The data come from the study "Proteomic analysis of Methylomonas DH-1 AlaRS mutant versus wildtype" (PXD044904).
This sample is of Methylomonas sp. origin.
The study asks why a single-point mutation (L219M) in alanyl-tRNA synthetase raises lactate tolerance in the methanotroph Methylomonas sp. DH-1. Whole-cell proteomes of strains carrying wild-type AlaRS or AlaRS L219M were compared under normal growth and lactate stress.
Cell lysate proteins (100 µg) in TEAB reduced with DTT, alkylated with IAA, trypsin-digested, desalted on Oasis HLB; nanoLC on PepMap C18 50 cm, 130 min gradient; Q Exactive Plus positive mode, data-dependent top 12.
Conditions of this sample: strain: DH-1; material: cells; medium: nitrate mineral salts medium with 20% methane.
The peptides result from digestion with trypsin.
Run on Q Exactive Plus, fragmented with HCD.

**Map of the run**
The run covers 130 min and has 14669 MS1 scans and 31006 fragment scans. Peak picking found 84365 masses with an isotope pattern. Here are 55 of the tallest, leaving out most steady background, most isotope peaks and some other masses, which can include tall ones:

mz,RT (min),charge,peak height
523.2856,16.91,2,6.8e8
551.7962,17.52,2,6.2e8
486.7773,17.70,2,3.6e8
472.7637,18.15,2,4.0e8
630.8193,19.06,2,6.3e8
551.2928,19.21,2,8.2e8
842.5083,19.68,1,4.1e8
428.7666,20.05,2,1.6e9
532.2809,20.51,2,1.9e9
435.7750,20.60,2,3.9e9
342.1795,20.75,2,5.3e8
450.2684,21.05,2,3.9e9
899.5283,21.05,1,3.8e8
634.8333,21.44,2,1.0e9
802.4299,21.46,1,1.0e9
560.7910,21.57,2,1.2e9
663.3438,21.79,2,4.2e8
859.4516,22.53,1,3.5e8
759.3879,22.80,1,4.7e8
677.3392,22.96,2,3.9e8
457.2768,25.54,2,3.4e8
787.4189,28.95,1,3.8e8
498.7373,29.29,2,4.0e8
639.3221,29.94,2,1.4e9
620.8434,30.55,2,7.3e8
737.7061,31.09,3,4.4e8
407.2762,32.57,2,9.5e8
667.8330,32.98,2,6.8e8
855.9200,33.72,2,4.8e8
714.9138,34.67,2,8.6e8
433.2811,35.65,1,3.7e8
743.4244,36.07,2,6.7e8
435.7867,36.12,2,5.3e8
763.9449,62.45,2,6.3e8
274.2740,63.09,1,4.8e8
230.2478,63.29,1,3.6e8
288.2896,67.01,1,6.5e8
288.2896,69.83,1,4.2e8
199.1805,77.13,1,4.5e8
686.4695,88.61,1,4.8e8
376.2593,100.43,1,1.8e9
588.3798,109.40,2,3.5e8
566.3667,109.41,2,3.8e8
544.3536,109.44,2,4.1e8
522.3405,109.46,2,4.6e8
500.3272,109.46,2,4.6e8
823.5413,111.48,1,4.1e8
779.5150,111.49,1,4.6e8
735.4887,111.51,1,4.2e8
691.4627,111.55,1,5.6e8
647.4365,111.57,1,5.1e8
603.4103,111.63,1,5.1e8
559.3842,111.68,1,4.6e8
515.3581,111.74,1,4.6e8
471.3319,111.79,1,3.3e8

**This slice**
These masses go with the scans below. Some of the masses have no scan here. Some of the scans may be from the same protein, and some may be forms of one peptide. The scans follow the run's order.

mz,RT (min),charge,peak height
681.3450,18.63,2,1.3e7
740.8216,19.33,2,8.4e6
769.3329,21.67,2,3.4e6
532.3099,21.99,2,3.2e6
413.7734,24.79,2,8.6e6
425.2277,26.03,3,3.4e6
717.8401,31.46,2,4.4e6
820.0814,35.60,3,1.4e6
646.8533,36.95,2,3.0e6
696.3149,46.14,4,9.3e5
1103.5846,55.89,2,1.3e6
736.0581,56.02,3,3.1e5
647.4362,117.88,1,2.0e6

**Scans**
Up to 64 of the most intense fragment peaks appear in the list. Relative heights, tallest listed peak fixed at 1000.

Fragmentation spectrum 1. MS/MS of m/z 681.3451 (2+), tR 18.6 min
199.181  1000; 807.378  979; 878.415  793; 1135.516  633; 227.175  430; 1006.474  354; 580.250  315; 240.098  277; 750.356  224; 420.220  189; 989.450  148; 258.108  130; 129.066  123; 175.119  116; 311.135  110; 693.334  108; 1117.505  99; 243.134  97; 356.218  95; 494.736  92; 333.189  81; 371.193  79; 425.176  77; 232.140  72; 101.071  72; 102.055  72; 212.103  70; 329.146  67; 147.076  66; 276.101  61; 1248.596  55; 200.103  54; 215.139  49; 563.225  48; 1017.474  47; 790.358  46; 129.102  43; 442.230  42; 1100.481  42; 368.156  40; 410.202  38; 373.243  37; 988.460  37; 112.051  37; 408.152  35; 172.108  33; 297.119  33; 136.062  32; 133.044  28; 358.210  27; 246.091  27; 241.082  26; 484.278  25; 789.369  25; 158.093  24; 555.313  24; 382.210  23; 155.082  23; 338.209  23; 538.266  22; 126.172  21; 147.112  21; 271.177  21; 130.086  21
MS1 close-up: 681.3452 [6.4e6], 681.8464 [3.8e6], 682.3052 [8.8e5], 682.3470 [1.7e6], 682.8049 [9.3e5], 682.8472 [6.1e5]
Assignments: 101.071 [Imm-Q], 102.055 [Imm-E], 129.066 [int. AG], 133.044 [Imm-C(cam)], 158.093 [y1-NH3], 172.108 [int. QA-CO], 175.119 [y1], 199.181 [a2], 200.103 [int. QA], 215.139 [int. IE-CO], 227.175 [b2], 232.140 [y2], 240.098 [int. EQ-H2O], 243.134 [int. IE], 258.108 [int. EQ], 311.135 [int. EQA-H2O], 329.146 [int. EQA], 333.189 [y3], 338.209 [b3-H2O], 356.218 [b3], 371.193 [int. IEQ], 420.220 [y4], 442.230 [int. IEQA], 484.278 [b4], 494.736 [y10-H2O 2+], 555.313 [b5], 563.225 [y5-NH3], 580.250 [y5], 693.334 [y6], 750.356 [y7], 789.369 [y8-H2O], 790.358 [y8-NH3], 807.378 [y8], 878.415 [y9], 988.460 [y10-H2O], 989.450 [y10-NH3], 1006.474 [y10], 1117.505 [y11-H2O], 1135.516 [y11], 1248.596 [y12]
Candidate peptides:
* IIEQAGGLC[Carbamidomethyl]STGR (firm, 99%)
Protein: Fructose-1,6-bisphosphatase class 1 (fbp, A0A177NAV6, Methylomonas koyamae)

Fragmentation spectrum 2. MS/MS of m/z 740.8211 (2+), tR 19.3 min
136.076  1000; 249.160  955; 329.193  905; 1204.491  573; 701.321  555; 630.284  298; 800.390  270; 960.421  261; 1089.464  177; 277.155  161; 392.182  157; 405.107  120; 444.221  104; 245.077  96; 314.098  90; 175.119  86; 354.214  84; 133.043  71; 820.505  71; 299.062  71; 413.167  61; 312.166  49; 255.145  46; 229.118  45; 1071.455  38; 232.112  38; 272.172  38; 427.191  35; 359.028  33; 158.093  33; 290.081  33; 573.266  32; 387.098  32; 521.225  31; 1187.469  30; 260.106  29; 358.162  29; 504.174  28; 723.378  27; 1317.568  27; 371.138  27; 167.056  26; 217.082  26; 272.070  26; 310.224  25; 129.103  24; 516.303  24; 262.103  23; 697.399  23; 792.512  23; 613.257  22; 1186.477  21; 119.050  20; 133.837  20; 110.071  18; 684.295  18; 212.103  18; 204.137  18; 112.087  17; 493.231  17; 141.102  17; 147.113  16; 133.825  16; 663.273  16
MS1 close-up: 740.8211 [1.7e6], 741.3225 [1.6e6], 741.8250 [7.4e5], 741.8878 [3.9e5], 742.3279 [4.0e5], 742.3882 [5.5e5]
Assignments: 112.087 [Imm-R-NH3], 133.043 [Imm-C(cam)], 136.076 [Imm-Y], 158.093 [y1-NH3], 175.119 [y1], 217.082 [int. DE-CO], 229.118 [int. ID], 232.112 [int. C[Carbamidomethyl]V-CO], 245.077 [int. DE], 249.160 [a2], 255.145 [y2-NH3], 260.106 [int. C[Carbamidomethyl]V], 272.070 [int. EC[Carbamidomethyl]-H2O], 272.172 [y2], 277.155 [b2], 290.081 [int. EC[Carbamidomethyl]], 312.166 [y3-NH3], 329.193 [y3], 358.162 [int. IDE], 387.098 [int. DEC[Carbamidomethyl]-H2O], 392.182 [b3], 405.107 [int. DEC[Carbamidomethyl]], 427.191 [y4-NH3], 444.221 [y4], 493.231 [a4], 504.174 [int. DEC[Carbamidomethyl]V], 521.225 [b4], 573.266 [y5], 613.257 [y6-NH3], 630.284 [y6], 684.295 [y7-NH3], 701.321 [y7], 800.390 [y8], 960.421 [y9], 1071.455 [y10-H2O], 1089.464 [y10], 1186.477 [y11-H2O], 1187.469 [y11-NH3], 1204.491 [y11], 1317.568 [y12]
Candidate peptides:
* YIDEC[Carbamidomethyl]VAGEDGPR (firm, 99%)
Protein: Fructose-1,6-bisphosphatase class 1 (fbp, A0A177NAV6, Methylomonas koyamae)

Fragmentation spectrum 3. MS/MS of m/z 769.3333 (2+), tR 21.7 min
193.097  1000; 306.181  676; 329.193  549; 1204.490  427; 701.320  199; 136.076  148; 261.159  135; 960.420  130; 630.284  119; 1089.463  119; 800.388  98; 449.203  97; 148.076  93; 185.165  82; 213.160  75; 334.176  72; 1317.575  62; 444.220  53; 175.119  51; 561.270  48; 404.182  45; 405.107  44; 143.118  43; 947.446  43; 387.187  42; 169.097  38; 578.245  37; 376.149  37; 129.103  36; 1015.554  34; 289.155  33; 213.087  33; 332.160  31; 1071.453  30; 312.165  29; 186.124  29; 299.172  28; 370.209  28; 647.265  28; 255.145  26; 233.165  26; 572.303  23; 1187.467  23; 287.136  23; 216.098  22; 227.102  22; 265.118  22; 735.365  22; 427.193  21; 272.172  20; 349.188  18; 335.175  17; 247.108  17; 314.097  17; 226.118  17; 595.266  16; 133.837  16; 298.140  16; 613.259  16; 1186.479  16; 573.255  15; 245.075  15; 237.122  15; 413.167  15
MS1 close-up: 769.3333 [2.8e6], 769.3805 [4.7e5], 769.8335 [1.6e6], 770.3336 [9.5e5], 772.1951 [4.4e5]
Compared with scan 2, the neutral mass is about 57.02 Da heavier. Recurring here: that scan's y4, y6, y7, y8, y9, y10, y11 and y12. Shifted by that mass: that scan's b2 to 334.176, b3 to 449.203, b4 to 578.245.
Assignments: 136.076 [Imm-Y], 175.119 [y1], 193.097 [a1], 245.075 [int. DE], 255.145 [y2-NH3], 272.172 [y2], 306.181 [a2], 312.165 [y3-NH3], 329.193 [y3], 334.176 [b2], 405.107 [int. DEC[Carbamidomethyl]], 427.193 [y4-NH3], 444.220 [y4], 449.203 [b3], 578.245 [b4], 613.259 [y6-NH3], 630.284 [y6], 701.320 [y7], 800.388 [y8], 960.420 [y9], 1071.453 [y10-H2O], 1089.463 [y10], 1186.479 [y11-H2O], 1187.467 [y11-NH3], 1204.490 [y11], 1317.575 [y12]
Candidate peptides:
* [Carbamidomethyl]-YIDEC[Carbamidomethyl]VAGEDGPR (good, 85%)
Protein: Fructose-1,6-bisphosphatase class 1 (fbp, A0A177NAV6, Methylomonas koyamae)

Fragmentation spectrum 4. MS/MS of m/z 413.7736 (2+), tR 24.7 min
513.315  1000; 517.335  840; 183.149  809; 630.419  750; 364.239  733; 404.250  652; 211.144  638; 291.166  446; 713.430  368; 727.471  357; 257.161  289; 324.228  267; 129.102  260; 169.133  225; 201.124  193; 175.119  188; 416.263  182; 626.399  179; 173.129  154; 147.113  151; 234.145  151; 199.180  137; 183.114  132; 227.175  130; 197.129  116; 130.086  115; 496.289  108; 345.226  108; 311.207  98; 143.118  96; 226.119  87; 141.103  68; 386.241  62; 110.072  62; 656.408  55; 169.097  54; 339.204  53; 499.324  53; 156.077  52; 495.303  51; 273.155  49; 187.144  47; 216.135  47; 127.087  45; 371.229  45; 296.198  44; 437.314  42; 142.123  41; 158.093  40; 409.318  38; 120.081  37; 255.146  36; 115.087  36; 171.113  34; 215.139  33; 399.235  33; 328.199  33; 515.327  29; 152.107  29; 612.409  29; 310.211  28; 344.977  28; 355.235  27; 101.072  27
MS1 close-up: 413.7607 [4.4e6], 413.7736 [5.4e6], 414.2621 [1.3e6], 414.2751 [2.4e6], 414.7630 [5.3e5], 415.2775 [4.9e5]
Assignments: 129.102 [y1-H2O], 130.086 [y1-NH3], 143.118 [int. LG-CO], 147.113 [y1], 169.133 [a2], 171.113 [int. LG], 183.149 [int. PL-CO], 197.129 [b2], 199.180 [int. LI-CO], 211.144 [int. PL], 216.135 [y2-H2O], 227.175 [int. LI], 234.145 [y2], 273.155 [y3-H2O], 291.166 [y3], 310.211 [b3], 324.228 [int. PLI], 355.235 [y7-H2O 2+], 364.239 [y7 2+], 371.229 [int. ILGS], 386.241 [y4-H2O], 404.250 [y4], 437.314 [int. PLIL], 499.324 [y5-H2O], 517.335 [y5], 612.409 [y6-H2O], 630.419 [y6], 727.471 [y7]
Candidate peptides:
* VPLILGSK (firm, 99%)
Protein: Fructose-1,6-bisphosphatase class 1 (fbp, A0A177NAV6, Methylomonas koyamae)

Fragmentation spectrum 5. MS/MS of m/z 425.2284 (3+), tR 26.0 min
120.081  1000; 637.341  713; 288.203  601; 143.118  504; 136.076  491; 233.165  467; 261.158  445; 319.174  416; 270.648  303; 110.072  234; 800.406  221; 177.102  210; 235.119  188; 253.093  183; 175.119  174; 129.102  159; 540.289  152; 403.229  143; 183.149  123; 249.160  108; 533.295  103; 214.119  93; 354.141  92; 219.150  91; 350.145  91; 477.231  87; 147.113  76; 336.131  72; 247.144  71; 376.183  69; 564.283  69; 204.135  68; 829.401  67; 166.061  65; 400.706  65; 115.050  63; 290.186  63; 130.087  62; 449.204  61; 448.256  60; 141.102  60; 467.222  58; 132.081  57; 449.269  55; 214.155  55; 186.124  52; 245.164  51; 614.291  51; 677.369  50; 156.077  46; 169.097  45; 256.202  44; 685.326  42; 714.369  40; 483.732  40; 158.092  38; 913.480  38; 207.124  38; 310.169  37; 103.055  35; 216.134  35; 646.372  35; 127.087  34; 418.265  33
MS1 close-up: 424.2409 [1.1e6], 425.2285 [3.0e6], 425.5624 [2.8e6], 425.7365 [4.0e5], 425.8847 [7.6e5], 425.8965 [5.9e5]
Assignments: 110.072 [Imm-H], 115.050 [b2], 120.081 [Imm-F], 136.076 [Imm-Y], 158.092 [y1-NH3], 175.119 [y1], 186.124 [a3], 207.124 [int. PH-CO], 214.119 [b3], 219.150 [int. VF-CO], 233.165 [int. FL-CO], 235.119 [int. PH], 247.144 [int. VF], 253.093 [int. HD], 261.158 [int. FL], 270.648 [y4 2+], 288.203 [y2], 310.169 [y5-H2O 2+], 319.174 [y5 2+], 350.145 [int. PHD], 400.706 [y6 2+], 403.229 [y3], 540.289 [y4], 637.341 [precursor 2+], 800.406 [y6]
Candidate peptides:
* GGVFLYPHDLR (firm, 99%)
Protein: Fructose-1,6-bisphosphatase class 1 (fbp, A0A177NAV6, Methylomonas koyamae)

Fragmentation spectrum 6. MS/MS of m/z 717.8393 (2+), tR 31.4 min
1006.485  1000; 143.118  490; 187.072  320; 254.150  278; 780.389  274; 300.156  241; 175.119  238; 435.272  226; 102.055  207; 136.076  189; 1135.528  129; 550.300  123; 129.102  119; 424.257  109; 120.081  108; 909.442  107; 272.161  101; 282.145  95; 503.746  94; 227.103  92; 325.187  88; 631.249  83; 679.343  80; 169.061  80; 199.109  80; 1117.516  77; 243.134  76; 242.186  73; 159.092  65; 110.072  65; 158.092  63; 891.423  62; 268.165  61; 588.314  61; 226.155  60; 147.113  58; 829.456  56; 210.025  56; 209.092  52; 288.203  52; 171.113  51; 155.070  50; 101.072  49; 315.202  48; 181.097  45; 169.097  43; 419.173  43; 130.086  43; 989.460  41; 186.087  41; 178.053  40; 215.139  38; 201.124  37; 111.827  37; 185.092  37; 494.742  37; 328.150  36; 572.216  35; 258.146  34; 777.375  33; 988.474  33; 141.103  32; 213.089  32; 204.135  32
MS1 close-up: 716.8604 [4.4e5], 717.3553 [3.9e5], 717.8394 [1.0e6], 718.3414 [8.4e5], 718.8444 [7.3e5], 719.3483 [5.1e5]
Assignments: 102.055 [a1], 120.081 [Imm-F], 143.118 [int. GI-CO], 158.092 [y1-NH3], 169.061 [b2-H2O], 171.113 [int. GI], 175.119 [y1], 187.072 [b2], 199.109 [int. EP-CO], 209.092 [int. EP-H2O], 215.139 [int. IE-CO], 227.103 [int. EP], 243.134 [int. IE], 272.161 [a3], 282.145 [b3-H2O], 288.203 [y2], 300.156 [b3], 328.150 [int. PET], 435.272 [y3], 494.742 [y8-H2O 2+], 503.746 [y8 2+], 550.300 [y4], 572.216 [int. PETED], 679.343 [y5], 780.389 [y6], 891.423 [y7-H2O], 988.474 [y8-H2O], 989.460 [y8-NH3], 1006.485 [y8], 1117.516 [y9-H2O], 1135.528 [y9]
Candidate peptides:
* EGIEPETEDFLR (firm, 99%)
Protein: Fructose-1,6-bisphosphatase class 1 (fbp, A0A177NAV6, Methylomonas koyamae)

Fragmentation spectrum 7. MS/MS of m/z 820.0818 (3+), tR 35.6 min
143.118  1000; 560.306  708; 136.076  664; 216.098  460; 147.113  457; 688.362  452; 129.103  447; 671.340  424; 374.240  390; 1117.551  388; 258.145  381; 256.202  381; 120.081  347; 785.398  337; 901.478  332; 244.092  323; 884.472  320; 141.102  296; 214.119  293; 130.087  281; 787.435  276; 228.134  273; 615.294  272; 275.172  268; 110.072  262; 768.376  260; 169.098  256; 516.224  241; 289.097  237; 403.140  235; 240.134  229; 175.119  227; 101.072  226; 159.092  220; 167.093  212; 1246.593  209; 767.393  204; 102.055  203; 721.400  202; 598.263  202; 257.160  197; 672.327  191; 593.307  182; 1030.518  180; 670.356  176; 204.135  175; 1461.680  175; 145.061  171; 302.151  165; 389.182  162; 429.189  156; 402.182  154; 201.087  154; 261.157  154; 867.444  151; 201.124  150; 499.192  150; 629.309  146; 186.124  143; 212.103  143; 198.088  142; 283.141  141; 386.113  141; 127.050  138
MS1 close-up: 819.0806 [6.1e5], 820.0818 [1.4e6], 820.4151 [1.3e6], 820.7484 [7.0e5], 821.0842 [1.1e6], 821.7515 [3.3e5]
Assignments: 101.072 [Imm-Q], 102.055 [Imm-E], 127.050 [int. GS-H2O], 129.103 [y1-H2O], 130.087 [y1-NH3], 145.061 [int. GS], 147.113 [y1], 186.124 [a2], 198.088 [int. GSA-H2O], 201.087 [int. AE], 214.119 [b2], 216.098 [int. GSA], 228.134 [int. VQ], 244.092 [int. EN], 257.160 [y2-H2O], 258.145 [y2-NH3], 275.172 [y2], 289.097 [int. C[Carbamidomethyl]GA], 374.240 [y3], 402.182 [int. C[Carbamidomethyl]GAL], 403.140 [int. NC[Carbamidomethyl]GA], 560.306 [y5], 598.263 [b6-NH3], 615.294 [b6], 670.356 [y6-H2O], 671.340 [y6-NH3], 688.362 [y6], 767.393 [b8-H2O], 768.376 [b8-NH3], 785.398 [b8], 787.435 [y7], 867.444 [b9-NH3], 884.472 [b9], 901.478 [y8], 1030.518 [y9], 1117.551 [y10], 1246.593 [y11], 1461.680 [y14]
Candidate peptides:
* VNC[Carbamidomethyl]GALIGVLGSAESENVQGEVQK (firm, 99%)
Protein: Fructose-1,6-bisphosphatase class 1 (fbp, A0A177NAV6, Methylomonas koyamae)

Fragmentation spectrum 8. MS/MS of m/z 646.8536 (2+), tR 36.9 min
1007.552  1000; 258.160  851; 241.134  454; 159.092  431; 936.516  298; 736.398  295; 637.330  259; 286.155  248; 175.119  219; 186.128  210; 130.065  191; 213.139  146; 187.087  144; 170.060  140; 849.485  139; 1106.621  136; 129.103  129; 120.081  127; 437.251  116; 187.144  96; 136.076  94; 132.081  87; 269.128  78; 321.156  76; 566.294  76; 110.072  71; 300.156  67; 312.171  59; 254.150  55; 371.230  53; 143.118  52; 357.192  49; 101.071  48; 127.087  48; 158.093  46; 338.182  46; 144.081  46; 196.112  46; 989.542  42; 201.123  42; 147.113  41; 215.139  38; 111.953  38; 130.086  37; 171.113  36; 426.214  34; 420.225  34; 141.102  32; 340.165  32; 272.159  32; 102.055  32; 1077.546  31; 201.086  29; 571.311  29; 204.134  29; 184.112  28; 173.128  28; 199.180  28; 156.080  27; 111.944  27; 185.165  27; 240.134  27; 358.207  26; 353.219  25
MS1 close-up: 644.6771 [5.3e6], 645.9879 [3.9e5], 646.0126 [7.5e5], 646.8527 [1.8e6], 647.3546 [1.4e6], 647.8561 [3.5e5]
Assignments: 102.055 [Imm-E], 136.076 [Imm-Y], 143.118 [int. VA-CO], 158.093 [y1-NH3], 159.092 [Imm-W], 171.113 [int. VA], 173.128 [int. SL-CO], 175.119 [y1], 201.086 [int. AE], 201.123 [int. SL], 254.150 [int. ASL-H2O], 258.160 [a2], 272.159 [int. ASL], 286.155 [b2], 300.156 [int. VAE], 321.156 [y2-NH3], 338.182 [y2], 357.192 [b3], 371.230 [int. VASL], 420.225 [y3-NH3], 426.214 [b4-H2O], 437.251 [y3], 566.294 [y4], 637.330 [y5], 736.398 [y6], 849.485 [y7], 936.516 [y8], 989.542 [y9-H2O], 1007.552 [y9], 1106.621 [y10]
Candidate peptides:
* WVASLVAEVYR (firm, 99%)
Protein: Fructose-1,6-bisphosphatase class 1 (fbp, A0A177NAV6, Methylomonas koyamae)

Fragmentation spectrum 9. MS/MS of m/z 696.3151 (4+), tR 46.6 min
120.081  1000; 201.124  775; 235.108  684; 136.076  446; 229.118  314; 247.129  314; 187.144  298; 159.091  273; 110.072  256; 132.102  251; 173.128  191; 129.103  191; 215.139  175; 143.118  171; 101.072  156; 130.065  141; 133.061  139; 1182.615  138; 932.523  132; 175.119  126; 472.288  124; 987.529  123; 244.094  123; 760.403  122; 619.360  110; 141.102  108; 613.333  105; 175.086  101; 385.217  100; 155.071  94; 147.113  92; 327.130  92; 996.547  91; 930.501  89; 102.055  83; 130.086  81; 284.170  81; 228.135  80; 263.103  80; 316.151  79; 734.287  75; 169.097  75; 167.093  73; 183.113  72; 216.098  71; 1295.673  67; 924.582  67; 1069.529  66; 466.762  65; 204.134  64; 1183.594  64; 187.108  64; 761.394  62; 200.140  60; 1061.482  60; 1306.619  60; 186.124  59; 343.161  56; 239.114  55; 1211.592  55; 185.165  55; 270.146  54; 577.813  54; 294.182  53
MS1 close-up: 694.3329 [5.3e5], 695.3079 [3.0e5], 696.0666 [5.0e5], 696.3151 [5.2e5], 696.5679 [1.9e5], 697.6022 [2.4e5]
Assignments: 110.072 [Imm-H], 120.081 [Imm-F], 129.103 [y1-H2O], 130.086 [y1-NH3], 136.076 [Imm-Y], 147.113 [y1], 216.098 [int. GGT], 228.135 [int. GGL], 235.108 [a2], 263.103 [b2], 284.170 [y2], 385.217 [y3], 613.333 [y5], 760.403 [y6], 930.501 [y8], 987.529 [y9], 1306.619 [y12]
Candidate peptides:
* DFYDGHFN[Deamidated]YGGTVGDFGGLFDITHK picked at isotope +2 (fair, 70%)
* DFYDGHFNYGGTVGDFGGLFDITHK picked at isotope +3 (speculative, 20%)
The 1 Da shift has two readings: isotope or deamidation.
Protein: TonB-dependent receptor (A1356_04210, A0AA91DGH1, Methylomonas koyamae)

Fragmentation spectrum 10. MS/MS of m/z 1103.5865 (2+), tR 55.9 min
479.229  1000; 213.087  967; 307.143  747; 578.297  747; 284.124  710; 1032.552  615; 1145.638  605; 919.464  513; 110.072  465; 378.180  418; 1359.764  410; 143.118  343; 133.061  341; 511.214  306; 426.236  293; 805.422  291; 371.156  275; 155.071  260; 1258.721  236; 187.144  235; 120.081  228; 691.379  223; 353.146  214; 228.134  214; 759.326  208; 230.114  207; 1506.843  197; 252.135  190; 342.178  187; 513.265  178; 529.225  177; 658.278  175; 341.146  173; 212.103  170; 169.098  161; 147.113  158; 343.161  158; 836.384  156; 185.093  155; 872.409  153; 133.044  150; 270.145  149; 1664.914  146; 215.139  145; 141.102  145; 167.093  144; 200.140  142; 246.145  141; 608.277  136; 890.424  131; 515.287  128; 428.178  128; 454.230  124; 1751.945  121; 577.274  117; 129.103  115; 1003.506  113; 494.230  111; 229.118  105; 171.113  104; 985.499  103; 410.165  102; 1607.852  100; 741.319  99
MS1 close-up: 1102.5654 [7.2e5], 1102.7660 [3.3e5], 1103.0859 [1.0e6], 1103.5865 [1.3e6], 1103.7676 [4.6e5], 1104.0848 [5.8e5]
Assignments: 120.081 [Imm-F], 129.103 [y1-H2O], 133.044 [Imm-C(cam)], 143.118 [a2], 147.113 [y1], 171.113 [b2], 185.093 [int. PD-CO], 187.144 [int. TL-CO], 200.140 [int. LN-CO], 213.087 [int. PD], 215.139 [int. TL], 228.134 [int. LN], 284.124 [int. PDA], 307.143 [y2], 342.178 [int. LNN], 371.156 [int. PDAS], 378.180 [y3], 426.236 [a5], 428.178 [int. PDASG], 454.230 [b5], 479.229 [y4], 529.225 [int. PDASGT], 578.297 [y5], 691.379 [y6], 805.422 [y7], 919.464 [y8], 1032.552 [y9], 1145.638 [y10], 1258.721 [y11], 1359.764 [y12], 1506.843 [y13], 1664.914 [y15], 1751.945 [y16]
Candidate peptides:
* GLPDASGTFTLLLNNIVTAC[Carbamidomethyl]K picked at isotope +1 (firm, 99%)
Protein: Fructose-1,6-bisphosphatase class 1 (fbp, A0A177NAV6, Methylomonas koyamae)

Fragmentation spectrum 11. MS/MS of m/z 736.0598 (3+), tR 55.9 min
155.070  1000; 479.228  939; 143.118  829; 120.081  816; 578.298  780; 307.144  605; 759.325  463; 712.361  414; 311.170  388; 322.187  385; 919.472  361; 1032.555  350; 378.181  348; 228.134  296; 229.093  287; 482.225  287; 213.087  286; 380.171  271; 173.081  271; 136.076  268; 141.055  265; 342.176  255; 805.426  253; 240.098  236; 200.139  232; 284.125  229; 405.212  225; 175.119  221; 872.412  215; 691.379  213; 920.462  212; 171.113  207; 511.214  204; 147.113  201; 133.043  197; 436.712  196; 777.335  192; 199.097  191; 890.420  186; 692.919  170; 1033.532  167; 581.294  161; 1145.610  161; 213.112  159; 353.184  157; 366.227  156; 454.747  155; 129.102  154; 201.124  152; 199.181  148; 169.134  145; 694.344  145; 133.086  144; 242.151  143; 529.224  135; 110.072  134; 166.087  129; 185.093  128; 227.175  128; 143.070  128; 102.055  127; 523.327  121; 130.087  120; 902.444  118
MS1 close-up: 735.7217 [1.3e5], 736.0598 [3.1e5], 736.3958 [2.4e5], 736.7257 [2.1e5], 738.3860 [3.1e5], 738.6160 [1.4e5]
Assignments: 120.081 [Imm-F], 129.102 [y1-H2O], 130.087 [y1-NH3], 133.043 [Imm-C(cam)], 143.118 [a2], 147.113 [y1], 171.113 [b2], 284.125 [int. PDA], 307.144 [y2], 342.176 [int. LNN], 378.181 [y3], 479.228 [y4], 529.224 [int. PDASGT], 578.298 [y5], 691.379 [y6], 805.426 [y7], 902.444 [y8-NH3], 919.472 [y8], 1032.555 [y9]
Candidate peptides:
* GLPDASGTFTLLLNNIVTAC[Carbamidomethyl]K picked at isotope +1 (firm, 99%)
Protein: Fructose-1,6-bisphosphatase class 1 (fbp, A0A177NAV6, Methylomonas koyamae)

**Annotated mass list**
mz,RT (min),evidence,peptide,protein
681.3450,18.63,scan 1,IIEQAGGLC[Carbamidomethyl]STGR,fbp
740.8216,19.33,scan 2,YIDEC[Carbamidomethyl]VAGEDGPR,fbp
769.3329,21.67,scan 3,[Carbamidomethyl]-YIDEC[Carbamidomethyl]VAGEDGPR,fbp
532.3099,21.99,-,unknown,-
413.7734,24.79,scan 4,VPLILGSK,fbp
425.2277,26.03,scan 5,GGVFLYPHDLR,fbp
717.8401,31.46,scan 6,EGIEPETEDFLR,fbp
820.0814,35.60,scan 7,VNC[Carbamidomethyl]GALIGVLGSAESENVQGEVQK,fbp
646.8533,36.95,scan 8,WVASLVAEVYR,fbp
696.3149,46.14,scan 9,DFYDGHFN[Deamidated]YGGTVGDFGGLFDITHK picked at isotope +2 (uncertain),TonB-dependent receptor (A0AA91DGH1)
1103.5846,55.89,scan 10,GLPDASGTFTLLLNNIVTAC[Carbamidomethyl]K picked at isotope +1,fbp
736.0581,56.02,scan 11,GLPDASGTFTLLLNNIVTAC[Carbamidomethyl]K picked at isotope +1,fbp
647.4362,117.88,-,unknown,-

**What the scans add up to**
- Scans 1, 2, 3, 4, 5, 6, 7, 8, 10 and 11: 8 peptides of Fructose-1,6-bisphosphatase class 1 (fbp, A0A177NAV6, Methylomonas koyamae). These scans cover residues 18-38, 44-67, 140-151, 223-235, 243-253, 258-268, 288-300 and 315-322 of its 335 residues.